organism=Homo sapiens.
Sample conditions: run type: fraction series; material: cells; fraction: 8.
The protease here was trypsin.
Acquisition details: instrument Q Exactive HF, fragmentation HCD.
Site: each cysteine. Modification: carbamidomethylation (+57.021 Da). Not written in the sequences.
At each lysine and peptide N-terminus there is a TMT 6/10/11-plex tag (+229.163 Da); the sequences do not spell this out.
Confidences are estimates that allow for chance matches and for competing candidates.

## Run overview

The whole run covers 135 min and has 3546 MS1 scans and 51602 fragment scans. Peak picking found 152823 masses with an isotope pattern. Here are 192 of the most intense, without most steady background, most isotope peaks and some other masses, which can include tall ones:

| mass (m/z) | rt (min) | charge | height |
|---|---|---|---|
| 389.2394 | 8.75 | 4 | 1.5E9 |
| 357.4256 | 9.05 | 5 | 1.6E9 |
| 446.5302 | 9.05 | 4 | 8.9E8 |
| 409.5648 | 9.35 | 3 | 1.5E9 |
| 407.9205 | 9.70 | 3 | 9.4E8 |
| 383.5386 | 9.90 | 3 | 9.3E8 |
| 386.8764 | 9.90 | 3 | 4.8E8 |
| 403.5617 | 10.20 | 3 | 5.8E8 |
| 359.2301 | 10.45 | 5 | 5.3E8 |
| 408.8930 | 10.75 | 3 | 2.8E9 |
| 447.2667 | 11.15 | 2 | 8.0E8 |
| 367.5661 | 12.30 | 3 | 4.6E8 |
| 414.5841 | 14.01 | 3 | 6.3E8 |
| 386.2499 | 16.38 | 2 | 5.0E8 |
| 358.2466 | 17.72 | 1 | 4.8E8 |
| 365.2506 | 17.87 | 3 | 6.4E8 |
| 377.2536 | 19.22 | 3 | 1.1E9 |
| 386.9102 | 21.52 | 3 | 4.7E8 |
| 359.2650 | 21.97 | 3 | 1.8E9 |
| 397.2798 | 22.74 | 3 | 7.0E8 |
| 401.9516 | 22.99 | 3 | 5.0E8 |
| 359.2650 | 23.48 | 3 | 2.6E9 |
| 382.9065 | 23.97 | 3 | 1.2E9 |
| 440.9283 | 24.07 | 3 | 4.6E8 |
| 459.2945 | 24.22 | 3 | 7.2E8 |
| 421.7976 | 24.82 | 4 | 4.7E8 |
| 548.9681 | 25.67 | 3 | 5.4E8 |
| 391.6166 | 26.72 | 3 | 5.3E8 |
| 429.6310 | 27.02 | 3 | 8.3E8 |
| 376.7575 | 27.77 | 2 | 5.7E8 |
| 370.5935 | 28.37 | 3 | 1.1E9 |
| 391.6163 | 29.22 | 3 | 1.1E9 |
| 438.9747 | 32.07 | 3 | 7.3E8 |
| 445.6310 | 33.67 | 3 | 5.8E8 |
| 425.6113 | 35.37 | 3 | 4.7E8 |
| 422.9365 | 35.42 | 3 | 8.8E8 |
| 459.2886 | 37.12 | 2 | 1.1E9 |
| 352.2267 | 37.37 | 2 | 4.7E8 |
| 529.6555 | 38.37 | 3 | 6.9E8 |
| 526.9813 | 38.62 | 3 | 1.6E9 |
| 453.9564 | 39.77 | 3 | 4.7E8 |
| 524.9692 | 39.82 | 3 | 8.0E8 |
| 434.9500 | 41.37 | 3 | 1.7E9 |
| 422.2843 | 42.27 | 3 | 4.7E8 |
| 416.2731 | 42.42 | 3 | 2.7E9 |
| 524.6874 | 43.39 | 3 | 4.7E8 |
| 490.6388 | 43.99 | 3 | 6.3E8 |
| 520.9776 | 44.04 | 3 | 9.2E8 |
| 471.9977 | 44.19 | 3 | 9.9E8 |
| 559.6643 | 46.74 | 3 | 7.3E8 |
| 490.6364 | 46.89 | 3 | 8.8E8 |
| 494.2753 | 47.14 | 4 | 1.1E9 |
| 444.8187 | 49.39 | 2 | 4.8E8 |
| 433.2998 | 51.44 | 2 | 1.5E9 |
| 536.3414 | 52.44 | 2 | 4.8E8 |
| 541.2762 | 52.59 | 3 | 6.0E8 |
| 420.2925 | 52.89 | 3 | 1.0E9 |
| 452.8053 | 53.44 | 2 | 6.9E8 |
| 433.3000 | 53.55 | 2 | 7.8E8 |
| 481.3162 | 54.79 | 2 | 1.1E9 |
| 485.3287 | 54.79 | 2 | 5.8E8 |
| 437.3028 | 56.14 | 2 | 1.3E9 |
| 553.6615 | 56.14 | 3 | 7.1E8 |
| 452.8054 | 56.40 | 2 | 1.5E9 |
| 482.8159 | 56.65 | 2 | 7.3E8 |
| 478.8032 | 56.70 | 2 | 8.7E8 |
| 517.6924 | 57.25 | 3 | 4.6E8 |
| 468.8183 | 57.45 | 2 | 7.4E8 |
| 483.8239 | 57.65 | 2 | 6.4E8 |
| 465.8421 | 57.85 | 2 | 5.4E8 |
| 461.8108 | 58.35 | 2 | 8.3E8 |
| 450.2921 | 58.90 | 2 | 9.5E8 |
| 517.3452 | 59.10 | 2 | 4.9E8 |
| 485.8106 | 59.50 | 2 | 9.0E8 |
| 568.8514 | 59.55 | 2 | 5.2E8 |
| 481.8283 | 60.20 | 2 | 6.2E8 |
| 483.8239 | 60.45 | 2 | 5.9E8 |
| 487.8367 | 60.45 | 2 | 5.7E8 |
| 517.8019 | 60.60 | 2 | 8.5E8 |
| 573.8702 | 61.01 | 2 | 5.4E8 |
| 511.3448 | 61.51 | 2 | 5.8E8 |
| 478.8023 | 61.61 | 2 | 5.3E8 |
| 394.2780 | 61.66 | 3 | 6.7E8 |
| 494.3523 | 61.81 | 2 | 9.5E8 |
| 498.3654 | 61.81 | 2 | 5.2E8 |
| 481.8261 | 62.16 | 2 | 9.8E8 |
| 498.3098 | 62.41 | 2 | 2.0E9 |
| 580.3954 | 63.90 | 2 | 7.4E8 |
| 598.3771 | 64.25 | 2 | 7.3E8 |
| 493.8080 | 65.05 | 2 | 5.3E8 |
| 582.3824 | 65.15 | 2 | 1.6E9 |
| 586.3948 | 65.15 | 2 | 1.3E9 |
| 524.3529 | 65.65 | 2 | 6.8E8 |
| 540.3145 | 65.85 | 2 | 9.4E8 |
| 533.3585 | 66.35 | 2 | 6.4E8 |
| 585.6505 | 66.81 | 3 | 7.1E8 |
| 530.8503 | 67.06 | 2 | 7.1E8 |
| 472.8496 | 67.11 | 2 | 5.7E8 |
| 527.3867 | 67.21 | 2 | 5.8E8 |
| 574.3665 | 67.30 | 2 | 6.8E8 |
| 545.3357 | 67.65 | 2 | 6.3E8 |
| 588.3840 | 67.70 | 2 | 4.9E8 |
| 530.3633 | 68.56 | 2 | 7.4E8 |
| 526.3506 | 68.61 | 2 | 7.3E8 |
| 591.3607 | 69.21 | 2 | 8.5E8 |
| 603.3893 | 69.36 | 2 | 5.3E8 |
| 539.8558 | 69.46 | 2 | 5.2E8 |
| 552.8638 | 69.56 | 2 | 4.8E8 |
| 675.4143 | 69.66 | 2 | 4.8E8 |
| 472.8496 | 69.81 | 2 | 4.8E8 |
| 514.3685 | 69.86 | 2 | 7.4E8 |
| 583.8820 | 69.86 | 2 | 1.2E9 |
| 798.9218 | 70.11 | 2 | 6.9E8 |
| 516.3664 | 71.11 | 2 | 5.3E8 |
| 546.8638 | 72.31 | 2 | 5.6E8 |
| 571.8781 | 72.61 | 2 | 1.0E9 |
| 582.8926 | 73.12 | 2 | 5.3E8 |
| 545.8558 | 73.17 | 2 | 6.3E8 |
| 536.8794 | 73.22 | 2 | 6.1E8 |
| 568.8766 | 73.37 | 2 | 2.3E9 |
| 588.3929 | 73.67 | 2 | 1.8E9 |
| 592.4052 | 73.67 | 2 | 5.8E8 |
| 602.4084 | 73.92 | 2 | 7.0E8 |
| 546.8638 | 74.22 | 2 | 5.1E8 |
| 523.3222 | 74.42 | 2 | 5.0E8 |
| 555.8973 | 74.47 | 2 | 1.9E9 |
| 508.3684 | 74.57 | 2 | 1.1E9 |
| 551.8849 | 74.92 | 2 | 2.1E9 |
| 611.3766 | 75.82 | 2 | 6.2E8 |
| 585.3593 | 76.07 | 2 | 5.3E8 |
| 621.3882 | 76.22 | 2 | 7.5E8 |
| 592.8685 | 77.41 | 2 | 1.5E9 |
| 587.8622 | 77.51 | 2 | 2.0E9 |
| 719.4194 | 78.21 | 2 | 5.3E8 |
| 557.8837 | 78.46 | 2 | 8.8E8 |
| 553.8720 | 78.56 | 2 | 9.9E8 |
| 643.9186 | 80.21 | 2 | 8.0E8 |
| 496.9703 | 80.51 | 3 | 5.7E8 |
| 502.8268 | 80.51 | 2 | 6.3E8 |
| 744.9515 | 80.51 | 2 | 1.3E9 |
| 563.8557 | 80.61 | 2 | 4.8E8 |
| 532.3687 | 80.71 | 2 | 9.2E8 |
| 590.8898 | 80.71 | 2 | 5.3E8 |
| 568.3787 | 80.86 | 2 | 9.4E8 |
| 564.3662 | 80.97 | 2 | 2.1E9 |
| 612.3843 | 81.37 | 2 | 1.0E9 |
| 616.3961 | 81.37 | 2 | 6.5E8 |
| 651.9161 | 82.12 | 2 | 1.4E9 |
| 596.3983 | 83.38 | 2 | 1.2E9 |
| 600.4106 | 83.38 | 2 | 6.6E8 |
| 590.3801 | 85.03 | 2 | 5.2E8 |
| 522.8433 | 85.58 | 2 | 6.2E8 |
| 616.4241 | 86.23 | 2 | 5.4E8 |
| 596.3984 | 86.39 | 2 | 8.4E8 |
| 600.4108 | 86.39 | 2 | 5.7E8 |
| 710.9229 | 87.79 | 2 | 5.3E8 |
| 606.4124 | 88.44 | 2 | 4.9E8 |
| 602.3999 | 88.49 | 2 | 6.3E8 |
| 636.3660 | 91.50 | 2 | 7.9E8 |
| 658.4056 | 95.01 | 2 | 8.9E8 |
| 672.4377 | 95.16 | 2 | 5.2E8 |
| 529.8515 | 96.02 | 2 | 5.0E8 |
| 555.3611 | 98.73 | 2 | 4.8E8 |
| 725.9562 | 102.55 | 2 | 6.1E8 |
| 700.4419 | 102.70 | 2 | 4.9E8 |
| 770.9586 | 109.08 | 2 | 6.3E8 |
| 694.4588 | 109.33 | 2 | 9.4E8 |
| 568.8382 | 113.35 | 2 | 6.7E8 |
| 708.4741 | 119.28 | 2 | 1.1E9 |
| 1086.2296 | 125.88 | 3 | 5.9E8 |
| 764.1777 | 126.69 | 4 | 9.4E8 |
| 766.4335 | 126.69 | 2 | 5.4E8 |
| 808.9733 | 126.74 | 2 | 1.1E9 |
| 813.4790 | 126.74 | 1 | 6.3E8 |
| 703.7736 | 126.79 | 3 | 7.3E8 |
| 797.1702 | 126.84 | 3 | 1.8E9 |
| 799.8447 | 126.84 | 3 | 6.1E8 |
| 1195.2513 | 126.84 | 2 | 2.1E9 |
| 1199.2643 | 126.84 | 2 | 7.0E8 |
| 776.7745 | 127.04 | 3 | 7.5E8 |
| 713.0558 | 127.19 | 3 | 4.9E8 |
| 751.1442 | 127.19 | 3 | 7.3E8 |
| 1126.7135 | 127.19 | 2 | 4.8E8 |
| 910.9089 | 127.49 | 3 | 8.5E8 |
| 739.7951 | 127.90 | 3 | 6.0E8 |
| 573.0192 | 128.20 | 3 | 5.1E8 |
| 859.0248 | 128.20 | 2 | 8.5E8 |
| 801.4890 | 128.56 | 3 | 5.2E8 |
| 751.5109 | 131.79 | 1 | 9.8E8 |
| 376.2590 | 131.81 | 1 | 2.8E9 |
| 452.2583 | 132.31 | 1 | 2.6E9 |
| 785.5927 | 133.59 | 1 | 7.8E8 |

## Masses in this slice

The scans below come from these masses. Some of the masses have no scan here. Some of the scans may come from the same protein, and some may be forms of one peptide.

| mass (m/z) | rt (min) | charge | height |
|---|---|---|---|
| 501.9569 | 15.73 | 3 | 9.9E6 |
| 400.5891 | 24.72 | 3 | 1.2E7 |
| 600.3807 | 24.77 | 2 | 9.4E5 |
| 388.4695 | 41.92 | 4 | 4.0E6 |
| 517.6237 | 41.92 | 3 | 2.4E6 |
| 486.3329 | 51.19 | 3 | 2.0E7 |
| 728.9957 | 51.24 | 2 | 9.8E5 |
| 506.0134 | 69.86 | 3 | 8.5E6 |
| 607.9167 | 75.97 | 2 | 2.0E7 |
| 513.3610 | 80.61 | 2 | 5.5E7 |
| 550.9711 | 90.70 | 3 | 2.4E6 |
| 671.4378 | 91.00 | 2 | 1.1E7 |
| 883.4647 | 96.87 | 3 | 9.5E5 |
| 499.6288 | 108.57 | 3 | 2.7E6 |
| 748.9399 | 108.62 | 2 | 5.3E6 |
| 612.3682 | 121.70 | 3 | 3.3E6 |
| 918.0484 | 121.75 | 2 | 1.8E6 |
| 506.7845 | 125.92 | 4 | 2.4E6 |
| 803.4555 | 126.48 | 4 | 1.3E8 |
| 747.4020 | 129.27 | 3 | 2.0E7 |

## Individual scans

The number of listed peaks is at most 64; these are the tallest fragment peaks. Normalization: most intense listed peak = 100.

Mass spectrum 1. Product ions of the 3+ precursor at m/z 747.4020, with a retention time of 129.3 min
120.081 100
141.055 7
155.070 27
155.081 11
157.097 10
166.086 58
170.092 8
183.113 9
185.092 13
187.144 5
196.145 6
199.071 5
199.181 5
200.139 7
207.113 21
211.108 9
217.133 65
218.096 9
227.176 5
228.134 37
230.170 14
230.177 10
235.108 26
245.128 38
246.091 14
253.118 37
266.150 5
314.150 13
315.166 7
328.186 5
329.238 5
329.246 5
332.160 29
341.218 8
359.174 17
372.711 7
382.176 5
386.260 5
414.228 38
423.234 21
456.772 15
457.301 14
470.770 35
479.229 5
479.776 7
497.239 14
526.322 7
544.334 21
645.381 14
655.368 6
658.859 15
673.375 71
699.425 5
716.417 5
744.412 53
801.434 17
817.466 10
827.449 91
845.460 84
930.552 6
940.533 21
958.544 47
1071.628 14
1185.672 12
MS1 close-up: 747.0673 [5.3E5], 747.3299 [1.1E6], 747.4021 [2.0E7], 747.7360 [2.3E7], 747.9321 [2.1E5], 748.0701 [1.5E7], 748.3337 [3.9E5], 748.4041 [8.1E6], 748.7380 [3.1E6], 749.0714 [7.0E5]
Top hit: VGASEATLLNMLNISPFSF
Conf.: high, 99%
Fragment matches: 166.086 y1+ | 253.118 y2+ | 497.239 y4+ | 329.238 b1+ | 386.260 b2+ | 457.301 b3+ | 544.334 b4+ | 673.375 b5+ | 744.412 b6+ | 845.460 b7+ | 958.544 b8+ | 1071.628 b9+ | 1185.672 b10+ | 235.108 y2-H2O+ | 382.176 y3-H2O+ | 479.229 y4-H2O+ | 526.322 b4-H2O+ | 655.368 b5-H2O+ | 827.449 b7-H2O+ | 940.533 b8-H2O+ | 645.381 a5+ | 716.417 a6+ | 817.466 a7+ | 930.552 a8+ | 157.097 int SP-CO | 185.092 int SP | 199.181 int LL-CO | 200.139 int LN-CO | 217.133 int PF-CO | 218.096 int NM-CO | 227.176 int LL | 228.134 int LN | 245.128 int PF | 246.091 int NM | 314.150 int SPF-H2O | 315.166 int NIS | 332.160 int SPF | 341.218 int LLN | 359.174 int LNM | 120.081 Imm-F | 230.170 whole tag

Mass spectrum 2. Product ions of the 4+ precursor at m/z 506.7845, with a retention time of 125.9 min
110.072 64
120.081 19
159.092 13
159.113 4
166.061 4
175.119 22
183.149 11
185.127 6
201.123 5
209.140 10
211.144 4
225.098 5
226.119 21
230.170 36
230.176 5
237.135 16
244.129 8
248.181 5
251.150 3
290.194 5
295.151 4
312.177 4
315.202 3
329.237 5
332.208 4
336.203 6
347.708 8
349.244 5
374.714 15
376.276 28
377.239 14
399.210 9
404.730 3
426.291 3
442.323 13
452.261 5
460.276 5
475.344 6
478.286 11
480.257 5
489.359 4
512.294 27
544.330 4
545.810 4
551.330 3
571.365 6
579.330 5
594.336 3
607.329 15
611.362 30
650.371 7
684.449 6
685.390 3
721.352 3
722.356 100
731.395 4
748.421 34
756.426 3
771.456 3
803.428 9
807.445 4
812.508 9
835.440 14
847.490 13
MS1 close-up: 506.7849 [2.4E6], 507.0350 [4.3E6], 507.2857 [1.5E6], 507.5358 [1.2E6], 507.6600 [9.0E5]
Top hit: FTEDLVGSVVHVLSHR
Conf.: high, 99%
Fragment matches: 175.119 y1+ | 312.177 y2+ | 399.210 y3+ | 512.294 y4+ | 611.362 y5+ | 748.421 y6+ | 374.714 y6++ | 847.490 y7+ | 545.810 y10++ | 377.239 b1+ | 478.286 b2+ | 607.329 b3+ | 722.356 b4+ | 835.440 b5+ | 295.151 y2-NH3+ | 594.336 y5-NH3+ | 731.395 y6-NH3+ | 460.276 b2-H2O+ | 349.244 a1+ | 579.330 a3+ | 807.445 a5+ | 201.123 int LS | 209.140 int VH-CO | 225.098 int SH | 226.119 int VGS-H2O | 237.135 int VH | 244.129 int VGS | 336.203 int VVH | 110.072 Imm-H | 120.081 Imm-F | 230.170 whole tag

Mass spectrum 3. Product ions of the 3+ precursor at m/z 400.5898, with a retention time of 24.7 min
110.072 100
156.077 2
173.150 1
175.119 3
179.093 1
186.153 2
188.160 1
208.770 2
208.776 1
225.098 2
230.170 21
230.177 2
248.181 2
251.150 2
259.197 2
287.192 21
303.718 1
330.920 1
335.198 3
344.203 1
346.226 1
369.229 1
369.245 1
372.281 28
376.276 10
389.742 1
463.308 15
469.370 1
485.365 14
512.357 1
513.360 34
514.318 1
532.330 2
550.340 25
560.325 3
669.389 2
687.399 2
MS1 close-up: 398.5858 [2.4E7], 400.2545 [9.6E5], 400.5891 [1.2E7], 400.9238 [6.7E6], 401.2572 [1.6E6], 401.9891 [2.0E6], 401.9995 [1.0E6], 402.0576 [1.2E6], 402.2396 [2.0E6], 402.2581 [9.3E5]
Top hit: GLLHSSK
Conf.: high, 98%
Fragment matches: 376.276 y1+ | 463.308 y2+ | 550.340 y3+ | 687.399 y4+ | 344.203 y4++ | 287.192 b1+ | 513.360 b3+ | 369.229 b5++ | 532.330 y3-H2O+ | 669.389 y4-H2O+ | 335.198 y4-H2O++ | 259.197 a1+ | 372.281 a2+ | 485.365 a3+ | 225.098 int HS | 251.150 int LH | 110.072 Imm-H | 230.170 whole tag

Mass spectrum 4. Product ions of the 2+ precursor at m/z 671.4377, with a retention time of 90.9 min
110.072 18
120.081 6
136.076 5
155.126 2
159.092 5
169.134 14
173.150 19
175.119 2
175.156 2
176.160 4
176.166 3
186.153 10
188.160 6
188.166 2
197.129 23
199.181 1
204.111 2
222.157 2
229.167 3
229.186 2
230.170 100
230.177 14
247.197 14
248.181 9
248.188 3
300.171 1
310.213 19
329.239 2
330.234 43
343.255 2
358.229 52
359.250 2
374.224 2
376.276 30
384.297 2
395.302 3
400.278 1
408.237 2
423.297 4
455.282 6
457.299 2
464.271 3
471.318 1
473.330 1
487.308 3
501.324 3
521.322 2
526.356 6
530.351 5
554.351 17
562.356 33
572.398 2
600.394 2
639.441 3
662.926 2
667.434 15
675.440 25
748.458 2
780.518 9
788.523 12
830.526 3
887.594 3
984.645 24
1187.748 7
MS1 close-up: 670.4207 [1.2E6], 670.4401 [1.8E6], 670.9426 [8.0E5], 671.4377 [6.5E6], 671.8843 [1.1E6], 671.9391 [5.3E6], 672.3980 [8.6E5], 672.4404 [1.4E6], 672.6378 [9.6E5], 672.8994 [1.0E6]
Top hit: QPVILWK
Conf.: high, 99%
Fragment matches: 376.276 y1+ | 562.356 y2+ | 675.440 y3+ | 788.523 y4+ | 887.594 y5+ | 984.645 y6+ | 358.229 b1+ | 455.282 b2+ | 554.351 b3+ | 667.434 b4+ | 780.518 b5+ | 359.250 y1-NH3+ | 330.234 a1+ | 526.356 a3+ | 639.441 a4+ | 662.926 p-NH3++ | 169.134 int PV-CO | 197.129 int PV | 300.171 int LW | 310.213 int PVI | 423.297 int PVIL | 159.092 Imm-W | 230.170 whole tag

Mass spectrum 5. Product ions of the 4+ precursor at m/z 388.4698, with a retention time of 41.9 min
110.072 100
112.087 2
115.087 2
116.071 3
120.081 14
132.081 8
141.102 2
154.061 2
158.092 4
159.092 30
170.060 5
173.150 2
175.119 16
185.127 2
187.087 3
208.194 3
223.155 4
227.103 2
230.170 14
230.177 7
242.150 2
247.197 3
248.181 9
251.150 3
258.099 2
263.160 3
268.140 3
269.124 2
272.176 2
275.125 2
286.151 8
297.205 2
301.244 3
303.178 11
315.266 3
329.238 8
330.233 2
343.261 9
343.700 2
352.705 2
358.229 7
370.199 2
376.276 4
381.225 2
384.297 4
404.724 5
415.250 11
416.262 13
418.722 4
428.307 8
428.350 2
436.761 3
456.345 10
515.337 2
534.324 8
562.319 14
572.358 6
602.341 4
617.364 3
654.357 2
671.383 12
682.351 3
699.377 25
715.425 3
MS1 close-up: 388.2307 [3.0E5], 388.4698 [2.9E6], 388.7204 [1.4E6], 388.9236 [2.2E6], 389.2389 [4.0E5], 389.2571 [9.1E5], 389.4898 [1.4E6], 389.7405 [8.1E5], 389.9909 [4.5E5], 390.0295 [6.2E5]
Top hit: QGFHHLWLQR
Conf.: high, 99%
Fragment matches: 175.119 y1+ | 303.178 y2+ | 416.262 y3+ | 602.341 y4+ | 715.425 y5+ | 358.229 b1+ | 415.250 b2+ | 562.319 b3+ | 699.377 b4+ | 418.722 b5++ | 158.092 y1-NH3+ | 286.151 y2-NH3+ | 682.351 b4-NH3+ | 330.233 a1+ | 534.324 a3+ | 671.383 a4+ | 223.155 int HL-CO | 242.150 int LQ | 251.150 int HL | 275.125 int HH | 110.072 Imm-H | 112.087 Imm-R-NH3 | 120.081 Imm-F | 159.092 Imm-W | 230.170 whole tag

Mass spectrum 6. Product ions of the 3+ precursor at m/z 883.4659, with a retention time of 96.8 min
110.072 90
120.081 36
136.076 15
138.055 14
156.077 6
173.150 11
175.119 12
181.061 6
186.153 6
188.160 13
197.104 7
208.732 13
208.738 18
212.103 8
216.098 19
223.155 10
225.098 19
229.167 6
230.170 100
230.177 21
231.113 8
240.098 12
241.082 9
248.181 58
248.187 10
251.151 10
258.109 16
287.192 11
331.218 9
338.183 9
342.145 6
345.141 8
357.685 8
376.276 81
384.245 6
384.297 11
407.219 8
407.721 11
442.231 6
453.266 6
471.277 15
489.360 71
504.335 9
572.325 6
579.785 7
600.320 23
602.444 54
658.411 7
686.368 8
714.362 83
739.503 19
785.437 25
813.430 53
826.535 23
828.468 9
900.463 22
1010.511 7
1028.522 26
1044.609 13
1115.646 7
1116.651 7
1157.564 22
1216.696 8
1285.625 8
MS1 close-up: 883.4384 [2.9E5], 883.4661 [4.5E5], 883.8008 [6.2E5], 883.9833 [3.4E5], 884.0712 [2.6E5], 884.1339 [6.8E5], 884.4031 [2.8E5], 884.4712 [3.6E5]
Top hit: GPSENVSQEQFTASMSHLLK
Conf.: high, 99%
Fragment matches: 376.276 y1+ | 489.360 y2+ | 602.444 y3+ | 739.503 y4+ | 826.535 y5+ | 1044.609 y7+ | 1115.646 y8+ | 1216.696 y9+ | 287.192 b1+ | 384.245 b2+ | 471.277 b3+ | 600.320 b4+ | 714.362 b5+ | 813.430 b6+ | 900.463 b7+ | 1028.522 b8+ | 1157.564 b9+ | 1285.625 b10+ | 453.266 b3-H2O+ | 1010.511 b8-H2O+ | 572.325 a4+ | 686.368 a5+ | 785.437 a6+ | 197.104 int SH-CO | 216.098 int SQ | 223.155 int HL-CO | 225.098 int SH | 240.098 int QE-H2O | 251.151 int HL | 258.109 int QE | 338.183 int SHL | 345.141 int SQE | 110.072 Imm-H | 120.081 Imm-F | 230.170 whole tag | 1116.651 y8+ 13C

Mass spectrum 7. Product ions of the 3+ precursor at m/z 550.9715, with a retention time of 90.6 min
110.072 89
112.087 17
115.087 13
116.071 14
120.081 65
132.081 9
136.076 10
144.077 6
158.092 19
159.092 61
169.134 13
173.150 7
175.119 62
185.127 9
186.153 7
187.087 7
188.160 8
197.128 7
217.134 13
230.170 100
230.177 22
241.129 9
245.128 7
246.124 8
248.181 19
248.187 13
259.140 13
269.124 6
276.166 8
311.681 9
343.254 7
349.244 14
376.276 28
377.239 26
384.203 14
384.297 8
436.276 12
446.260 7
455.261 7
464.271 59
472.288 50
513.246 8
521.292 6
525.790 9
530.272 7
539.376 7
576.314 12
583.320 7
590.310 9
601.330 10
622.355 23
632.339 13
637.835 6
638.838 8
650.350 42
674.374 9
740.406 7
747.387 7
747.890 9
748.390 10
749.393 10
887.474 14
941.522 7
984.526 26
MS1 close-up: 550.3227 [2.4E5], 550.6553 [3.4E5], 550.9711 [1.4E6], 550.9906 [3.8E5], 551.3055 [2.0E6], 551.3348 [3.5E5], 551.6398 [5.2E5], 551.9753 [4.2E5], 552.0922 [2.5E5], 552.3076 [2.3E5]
Top hit: FSWPFREPVTR
Conf.: high, 99%
Fragment matches: 175.119 y1+ | 276.166 y2+ | 472.288 y4+ | 601.330 y5+ | 637.835 y10++ | 377.239 b1+ | 464.271 b2+ | 650.350 b3+ | 525.790 b6++ | 590.310 b7++ | 638.838 b8++ | 158.092 y1-NH3+ | 259.140 y2-NH3+ | 455.261 y4-NH3+ | 583.320 y5-H2O+ | 740.406 y6-NH3+ | 887.474 y7-NH3+ | 984.526 y8-NH3+ | 446.260 b2-H2O+ | 632.339 b3-H2O+ | 349.244 a1+ | 436.276 a2+ | 622.355 a3+ | 169.134 int PV-CO | 197.128 int PV | 217.134 int PF-CO | 245.128 int PF | 530.272 int PFRE | 112.087 Imm-R-NH3 | 120.081 Imm-F | 159.092 Imm-W | 230.170 whole tag

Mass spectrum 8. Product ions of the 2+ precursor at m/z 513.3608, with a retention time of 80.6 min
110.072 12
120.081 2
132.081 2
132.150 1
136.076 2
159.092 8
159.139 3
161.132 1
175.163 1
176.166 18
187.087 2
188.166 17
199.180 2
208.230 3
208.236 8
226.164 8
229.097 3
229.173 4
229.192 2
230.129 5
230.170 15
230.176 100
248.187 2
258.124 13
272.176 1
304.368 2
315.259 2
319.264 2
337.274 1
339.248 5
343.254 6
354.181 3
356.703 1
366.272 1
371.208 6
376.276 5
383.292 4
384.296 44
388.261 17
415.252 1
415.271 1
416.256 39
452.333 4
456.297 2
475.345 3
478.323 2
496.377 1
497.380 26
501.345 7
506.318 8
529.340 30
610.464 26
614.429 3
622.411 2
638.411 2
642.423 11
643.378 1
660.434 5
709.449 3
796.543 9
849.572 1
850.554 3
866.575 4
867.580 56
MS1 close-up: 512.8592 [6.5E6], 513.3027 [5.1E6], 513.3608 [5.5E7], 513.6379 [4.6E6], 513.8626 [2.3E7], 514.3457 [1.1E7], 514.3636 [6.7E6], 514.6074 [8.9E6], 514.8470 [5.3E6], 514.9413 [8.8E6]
Top hit: no confident match

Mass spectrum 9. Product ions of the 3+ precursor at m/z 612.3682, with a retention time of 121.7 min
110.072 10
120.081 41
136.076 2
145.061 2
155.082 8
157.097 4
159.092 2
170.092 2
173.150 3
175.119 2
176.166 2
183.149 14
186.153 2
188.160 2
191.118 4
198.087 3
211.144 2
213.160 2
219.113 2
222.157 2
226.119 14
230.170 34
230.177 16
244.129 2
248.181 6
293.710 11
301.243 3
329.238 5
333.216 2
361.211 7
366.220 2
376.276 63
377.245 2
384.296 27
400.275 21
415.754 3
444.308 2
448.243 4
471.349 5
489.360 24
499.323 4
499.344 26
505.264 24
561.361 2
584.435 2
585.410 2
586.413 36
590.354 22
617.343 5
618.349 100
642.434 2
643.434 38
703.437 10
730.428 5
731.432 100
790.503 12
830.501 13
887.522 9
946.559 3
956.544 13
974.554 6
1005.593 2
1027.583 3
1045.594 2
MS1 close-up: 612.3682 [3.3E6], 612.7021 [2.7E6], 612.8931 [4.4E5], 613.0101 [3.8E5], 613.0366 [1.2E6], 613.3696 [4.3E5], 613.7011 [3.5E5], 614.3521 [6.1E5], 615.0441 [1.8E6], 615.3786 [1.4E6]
Top hit: MSGLIVGSAFGPIK
Conf.: high, 99%
Fragment matches: 376.276 y1+ | 489.360 y2+ | 586.413 y3+ | 293.710 y3++ | 643.434 y4+ | 790.503 y5+ | 1005.593 y8+ | 361.211 b1+ | 448.243 b2+ | 505.264 b3+ | 618.349 b4+ | 731.432 b5+ | 830.501 b6+ | 887.522 b7+ | 974.554 b8+ | 1045.594 b9+ | 471.349 y2-H2O+ | 956.544 b8-H2O+ | 1027.583 b9-H2O+ | 333.216 a1+ | 590.354 a4+ | 703.437 a5+ | 946.559 a8+ | 145.061 int SG | 155.082 int GP | 157.097 int VG | 183.149 int PI-CO | 191.118 int AF-CO | 211.144 int PI | 213.160 int IV | 219.113 int AF | 226.119 int VGS-H2O | 244.129 int VGS | 120.081 Imm-F | 230.170 whole tag

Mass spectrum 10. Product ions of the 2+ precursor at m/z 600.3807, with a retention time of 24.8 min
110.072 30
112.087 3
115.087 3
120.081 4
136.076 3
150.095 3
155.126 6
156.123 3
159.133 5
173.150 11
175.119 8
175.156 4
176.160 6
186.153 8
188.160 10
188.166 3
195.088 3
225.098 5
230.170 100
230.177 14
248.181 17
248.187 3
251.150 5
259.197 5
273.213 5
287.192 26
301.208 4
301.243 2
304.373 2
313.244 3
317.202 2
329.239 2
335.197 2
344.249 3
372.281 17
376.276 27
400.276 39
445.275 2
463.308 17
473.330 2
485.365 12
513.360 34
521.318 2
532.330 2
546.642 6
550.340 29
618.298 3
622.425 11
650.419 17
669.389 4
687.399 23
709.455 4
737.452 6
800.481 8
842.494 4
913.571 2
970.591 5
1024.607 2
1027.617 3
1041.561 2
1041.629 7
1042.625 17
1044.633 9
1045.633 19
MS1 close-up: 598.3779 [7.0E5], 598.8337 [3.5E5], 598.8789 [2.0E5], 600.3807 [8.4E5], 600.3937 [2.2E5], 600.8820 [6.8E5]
The same neutral mass as scan 3, at another charge and at about the same time. Shared peaks include that scan's b1+, b3+, y1+, y2+, y3+ and y4+.
Top hit: GLLHSSK
Conf.: high, 99%
Fragment matches: 376.276 y1+ | 463.308 y2+ | 550.340 y3+ | 687.399 y4+ | 800.481 y5+ | 913.571 y6+ | 287.192 b1+ | 400.276 b2+ | 513.360 b3+ | 650.419 b4+ | 737.452 b5+ | 532.330 y3-H2O+ | 669.389 y4-H2O+ | 335.197 y4-H2O++ | 259.197 a1+ | 372.281 a2+ | 485.365 a3+ | 622.425 a4+ | 709.455 a5+ | 225.098 int HS | 251.150 int LH | 110.072 Imm-H | 230.170 whole tag

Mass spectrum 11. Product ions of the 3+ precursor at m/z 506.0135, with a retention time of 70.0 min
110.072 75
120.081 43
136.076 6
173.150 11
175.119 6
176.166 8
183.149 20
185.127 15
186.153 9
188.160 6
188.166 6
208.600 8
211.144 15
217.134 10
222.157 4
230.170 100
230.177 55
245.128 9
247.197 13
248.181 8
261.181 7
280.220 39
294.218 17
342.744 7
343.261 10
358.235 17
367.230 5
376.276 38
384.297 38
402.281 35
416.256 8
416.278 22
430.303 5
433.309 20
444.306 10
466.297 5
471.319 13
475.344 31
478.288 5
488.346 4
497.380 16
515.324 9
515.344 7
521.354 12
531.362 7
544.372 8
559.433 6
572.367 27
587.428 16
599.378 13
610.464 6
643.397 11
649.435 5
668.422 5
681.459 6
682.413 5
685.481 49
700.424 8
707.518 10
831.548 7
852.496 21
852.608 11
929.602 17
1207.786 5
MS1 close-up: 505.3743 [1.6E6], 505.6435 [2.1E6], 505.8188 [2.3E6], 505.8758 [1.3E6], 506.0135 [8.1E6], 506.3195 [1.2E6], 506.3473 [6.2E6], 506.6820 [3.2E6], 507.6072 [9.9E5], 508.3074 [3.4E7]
Top hit: KPFPLVK
Conf.: fairly high, 90%
Fragment matches: 376.276 y1+ | 475.344 y2+ | 685.481 y4+ | 929.602 y6+ | 587.428 b1+ | 294.218 b1++ | 342.744 b2++ | 831.548 b3+ | 416.278 b3++ | 559.433 a1+ | 120.081 Imm-F | 230.170 whole tag

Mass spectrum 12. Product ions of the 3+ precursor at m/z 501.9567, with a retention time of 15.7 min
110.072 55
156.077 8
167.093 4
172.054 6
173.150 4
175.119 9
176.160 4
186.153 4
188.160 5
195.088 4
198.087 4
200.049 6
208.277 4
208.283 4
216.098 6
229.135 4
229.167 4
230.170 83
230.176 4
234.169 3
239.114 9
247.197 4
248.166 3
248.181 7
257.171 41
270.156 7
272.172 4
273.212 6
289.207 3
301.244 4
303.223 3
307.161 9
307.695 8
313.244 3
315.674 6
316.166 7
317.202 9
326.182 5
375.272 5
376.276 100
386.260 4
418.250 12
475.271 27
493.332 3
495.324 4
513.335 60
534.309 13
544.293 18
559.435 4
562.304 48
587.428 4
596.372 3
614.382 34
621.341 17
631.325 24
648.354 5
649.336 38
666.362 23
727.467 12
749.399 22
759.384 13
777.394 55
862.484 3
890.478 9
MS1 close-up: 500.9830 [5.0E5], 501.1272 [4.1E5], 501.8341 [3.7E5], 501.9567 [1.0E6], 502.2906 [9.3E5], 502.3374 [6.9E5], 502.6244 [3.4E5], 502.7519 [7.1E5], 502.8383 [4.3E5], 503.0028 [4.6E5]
Top hit: STGSSQLTHK
Conf.: high, 99%
Fragment matches: 376.276 y1+ | 513.335 y2+ | 257.171 y2++ | 614.382 y3+ | 307.695 y3++ | 727.467 y4+ | 317.202 b1+ | 418.250 b2+ | 475.271 b3+ | 562.304 b4+ | 649.336 b5+ | 777.394 b6+ | 890.478 b7+ | 495.324 y2-H2O+ | 596.372 y3-H2O+ | 544.293 b4-H2O+ | 631.325 b5-H2O+ | 759.384 b6-H2O+ | 289.207 a1+ | 534.309 a4+ | 621.341 a5+ | 749.399 a6+ | 862.484 a7+ | 198.087 int SQ-H2O | 216.098 int SQ | 239.114 int TH | 110.072 Imm-H | 230.170 whole tag

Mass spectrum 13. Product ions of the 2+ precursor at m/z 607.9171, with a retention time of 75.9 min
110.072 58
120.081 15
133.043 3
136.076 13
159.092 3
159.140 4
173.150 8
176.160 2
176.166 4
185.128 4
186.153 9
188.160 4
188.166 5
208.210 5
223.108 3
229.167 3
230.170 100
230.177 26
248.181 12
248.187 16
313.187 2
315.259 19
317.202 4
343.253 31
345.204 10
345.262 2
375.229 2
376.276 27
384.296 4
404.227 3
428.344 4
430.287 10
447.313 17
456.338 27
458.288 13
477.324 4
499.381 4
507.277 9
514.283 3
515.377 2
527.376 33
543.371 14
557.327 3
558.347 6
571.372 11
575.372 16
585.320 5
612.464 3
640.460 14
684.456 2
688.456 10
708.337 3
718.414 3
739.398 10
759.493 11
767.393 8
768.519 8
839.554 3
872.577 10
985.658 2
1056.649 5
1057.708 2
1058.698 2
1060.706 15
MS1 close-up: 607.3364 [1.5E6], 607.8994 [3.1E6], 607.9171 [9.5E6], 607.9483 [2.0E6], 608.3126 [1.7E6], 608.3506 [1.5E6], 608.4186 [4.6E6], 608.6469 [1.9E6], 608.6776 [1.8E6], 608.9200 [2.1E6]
Top hit: LLAIQAK
Conf.: high, 99%
Fragment matches: 376.276 y1+ | 447.313 y2+ | 575.372 y3+ | 688.456 y4+ | 759.493 y5+ | 872.577 y6+ | 343.253 b1+ | 456.338 b2+ | 527.376 b3+ | 640.460 b4+ | 768.519 b5+ | 839.554 b6+ | 430.287 y2-NH3+ | 558.347 y3-NH3+ | 315.259 a1+ | 428.344 a2+ | 499.381 a3+ | 612.464 a4+ | 313.187 int AIQ | 230.170 whole tag

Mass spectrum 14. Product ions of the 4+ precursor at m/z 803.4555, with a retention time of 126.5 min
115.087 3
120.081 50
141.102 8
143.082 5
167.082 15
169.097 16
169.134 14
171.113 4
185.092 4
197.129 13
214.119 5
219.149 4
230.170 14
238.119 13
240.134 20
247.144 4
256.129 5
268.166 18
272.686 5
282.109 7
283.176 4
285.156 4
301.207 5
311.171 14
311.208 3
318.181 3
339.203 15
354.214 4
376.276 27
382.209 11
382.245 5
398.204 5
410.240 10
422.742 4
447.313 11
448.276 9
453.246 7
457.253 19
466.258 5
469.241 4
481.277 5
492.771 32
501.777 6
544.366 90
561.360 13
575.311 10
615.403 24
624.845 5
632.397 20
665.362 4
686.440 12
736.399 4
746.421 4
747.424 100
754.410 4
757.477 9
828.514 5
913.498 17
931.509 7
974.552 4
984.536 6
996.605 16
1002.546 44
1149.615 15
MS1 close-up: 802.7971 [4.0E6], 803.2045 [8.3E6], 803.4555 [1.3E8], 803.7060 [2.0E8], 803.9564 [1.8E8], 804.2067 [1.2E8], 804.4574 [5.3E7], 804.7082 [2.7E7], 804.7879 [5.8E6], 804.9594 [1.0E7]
Top hit: AFLADPSAFVAAAPVAAATTAAPAAAAAPAK
Conf.: high, 99%
Fragment matches: 376.276 y1+ | 447.313 y2+ | 544.366 y3+ | 272.686 y3++ | 615.403 y4+ | 686.440 y5+ | 757.477 y6+ | 828.514 y7+ | 996.605 y9+ | 301.207 b1+ | 448.276 b2+ | 561.360 b3+ | 632.397 b4+ | 747.424 b5+ | 931.509 b7+ | 1002.546 b8+ | 1149.615 b9+ | 913.498 b7-H2O+ | 984.536 b8-H2O+ | 974.552 a8+ | 115.087 int AA-CO | 141.102 int AP-CO | 143.082 int AA | 167.082 int PS-H2O | 169.097 int AP | 169.134 int PV-CO | 171.113 int VA | 185.092 int PS | 197.129 int PV | 214.119 int AAA | 219.149 int FV-CO | 238.119 int PSA-H2O | 240.134 int AAP | 247.144 int FV | 256.129 int PSA | 268.166 int APV | 285.156 int AAAA | 311.171 int AAAP | 318.181 int AFV | 339.203 int AAPV | 382.209 int PAAAA | 410.240 int PVAAA | 453.246 int PAAAAA | 120.081 Imm-F | 230.170 whole tag

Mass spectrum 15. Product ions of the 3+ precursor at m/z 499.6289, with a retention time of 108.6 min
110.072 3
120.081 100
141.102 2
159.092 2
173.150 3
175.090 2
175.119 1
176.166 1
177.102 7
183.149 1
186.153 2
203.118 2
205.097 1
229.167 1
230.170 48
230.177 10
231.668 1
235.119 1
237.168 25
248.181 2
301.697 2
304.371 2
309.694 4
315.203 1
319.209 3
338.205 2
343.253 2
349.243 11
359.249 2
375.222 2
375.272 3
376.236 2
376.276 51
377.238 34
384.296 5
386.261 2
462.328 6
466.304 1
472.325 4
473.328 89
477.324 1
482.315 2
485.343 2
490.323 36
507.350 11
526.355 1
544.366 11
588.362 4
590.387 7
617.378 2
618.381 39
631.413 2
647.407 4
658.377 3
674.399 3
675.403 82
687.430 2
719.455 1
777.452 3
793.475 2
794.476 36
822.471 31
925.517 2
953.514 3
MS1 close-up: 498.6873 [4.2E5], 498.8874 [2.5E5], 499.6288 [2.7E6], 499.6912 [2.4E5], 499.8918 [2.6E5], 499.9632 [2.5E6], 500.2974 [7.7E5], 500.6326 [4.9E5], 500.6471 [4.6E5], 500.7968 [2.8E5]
Top hit: FLQGFMAPK
Conf.: high, 99%
Fragment matches: 376.276 y1+ | 473.328 y2+ | 237.168 y2++ | 544.366 y3+ | 338.205 y4++ | 377.238 b1+ | 490.323 b2+ | 618.381 b3+ | 675.403 b4+ | 822.471 b5+ | 953.514 b6+ | 359.249 y1-NH3+ | 526.355 y3-H2O+ | 658.377 b4-NH3+ | 349.243 a1+ | 462.328 a2+ | 590.387 a3+ | 647.407 a4+ | 794.476 a5+ | 925.517 a6+ | 177.102 int GF-CO | 205.097 int GF | 120.081 Imm-F | 230.170 whole tag

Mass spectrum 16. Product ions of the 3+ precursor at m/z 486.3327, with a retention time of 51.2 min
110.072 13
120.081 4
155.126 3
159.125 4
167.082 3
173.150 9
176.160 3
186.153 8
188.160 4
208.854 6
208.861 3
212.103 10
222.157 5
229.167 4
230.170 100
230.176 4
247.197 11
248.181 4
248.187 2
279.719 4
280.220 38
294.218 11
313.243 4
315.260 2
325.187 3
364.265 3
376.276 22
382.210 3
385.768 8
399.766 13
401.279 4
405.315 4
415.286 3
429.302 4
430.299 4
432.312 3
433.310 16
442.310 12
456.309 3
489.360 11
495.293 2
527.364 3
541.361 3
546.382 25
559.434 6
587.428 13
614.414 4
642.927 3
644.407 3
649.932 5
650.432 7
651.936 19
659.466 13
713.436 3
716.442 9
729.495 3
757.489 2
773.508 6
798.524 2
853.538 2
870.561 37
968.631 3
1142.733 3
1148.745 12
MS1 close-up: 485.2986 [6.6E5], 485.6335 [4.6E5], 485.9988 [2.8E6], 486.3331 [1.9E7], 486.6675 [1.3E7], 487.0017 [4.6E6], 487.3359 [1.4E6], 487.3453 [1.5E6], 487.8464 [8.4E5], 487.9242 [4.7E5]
Top hit: KPNLGLK
Conf.: high, 99%
Fragment matches: 376.276 y1+ | 489.360 y2+ | 546.382 y3+ | 659.466 y4+ | 773.508 y5+ | 870.561 y6+ | 587.428 b1+ | 294.218 b1++ | 798.524 b3+ | 399.766 b3++ | 456.309 b4++ | 968.631 b5+ | 541.361 b6++ | 853.538 y6-NH3+ | 559.434 a1+ | 325.187 int PNL | 382.210 int PNLG | 495.293 int PNLGL | 230.170 whole tag

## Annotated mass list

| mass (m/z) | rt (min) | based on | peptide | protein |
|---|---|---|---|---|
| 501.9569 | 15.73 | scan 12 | STGSSQLTHK | BAZ1B |
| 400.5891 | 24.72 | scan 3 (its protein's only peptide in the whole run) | GLLHSSK | CDC23 (or a close relative) (rests on one peptide) |
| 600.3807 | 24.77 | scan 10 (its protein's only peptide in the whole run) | GLLHSSK | CDC23 (or a close relative) (rests on one peptide) |
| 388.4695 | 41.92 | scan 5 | QGFHHLWLQR | UTP4 |
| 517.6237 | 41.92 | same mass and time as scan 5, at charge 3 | QGFHHLWLQR | UTP4 |
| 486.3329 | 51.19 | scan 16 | KPNLGLK | BAZ1B |
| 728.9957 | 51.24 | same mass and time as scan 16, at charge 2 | KPNLGLK | BAZ1B |
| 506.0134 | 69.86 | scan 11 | KPFPLVK | BAZ1B |
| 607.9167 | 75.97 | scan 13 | LLAIQAK | BAZ1B |
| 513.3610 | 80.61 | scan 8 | not assigned | - |
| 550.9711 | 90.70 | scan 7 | FSWPFREPVTR | BAZ1B |
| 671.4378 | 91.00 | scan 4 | QPVILWK | GTF3C4 |
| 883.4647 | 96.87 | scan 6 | GPSENVSQEQFTASMSHLLK | MEAK7 |
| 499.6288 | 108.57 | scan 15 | FLQGFMAPK | BAZ1B |
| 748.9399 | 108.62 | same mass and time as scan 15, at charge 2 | FLQGFMAPK | BAZ1B |
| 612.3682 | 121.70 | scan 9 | MSGLIVGSAFGPIK | GTF3C4 |
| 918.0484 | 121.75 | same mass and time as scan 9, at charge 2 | MSGLIVGSAFGPIK | GTF3C4 |
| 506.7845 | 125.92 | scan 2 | FTEDLVGSVVHVLSHR | MEAK7 |
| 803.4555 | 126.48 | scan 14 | AFLADPSAFVAAAPVAAATTAAPAAAAAPAK | RPLP0 |
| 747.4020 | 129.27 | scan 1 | VGASEATLLNMLNISPFSF | RPLP0 (or a close relative) |

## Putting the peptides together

- Scans 1 and 14: 2 peptides of Large ribosomal subunit protein uL10 (RPLP0, P05388). These scans cover residues 167-185 and 267-297 of its 317 residues. 1 of the peptides could also come from a close relative.
- Scans 2 and 6: 2 peptides of MTOR-associated protein MEAK7 (MEAK7, Q6P9B6). These scans cover residues 81-100 and 129-144 of its 456 residues.
- Scans 4 and 9: 2 peptides of General transcription factor 3C polypeptide 4 (GTF3C4, Q9UKN8). These scans cover residues 328-341 and 358-364 of its 822 residues.
- Scans 7, 11, 12, 13, 15 and 16: 6 peptides of Tyrosine-protein kinase BAZ1B (BAZ1B, Q9UIG0). These scans cover residues 8-14, 54-63, 847-853, 1037-1043, 1108-1116 and 1360-1370 of its 1483 residues.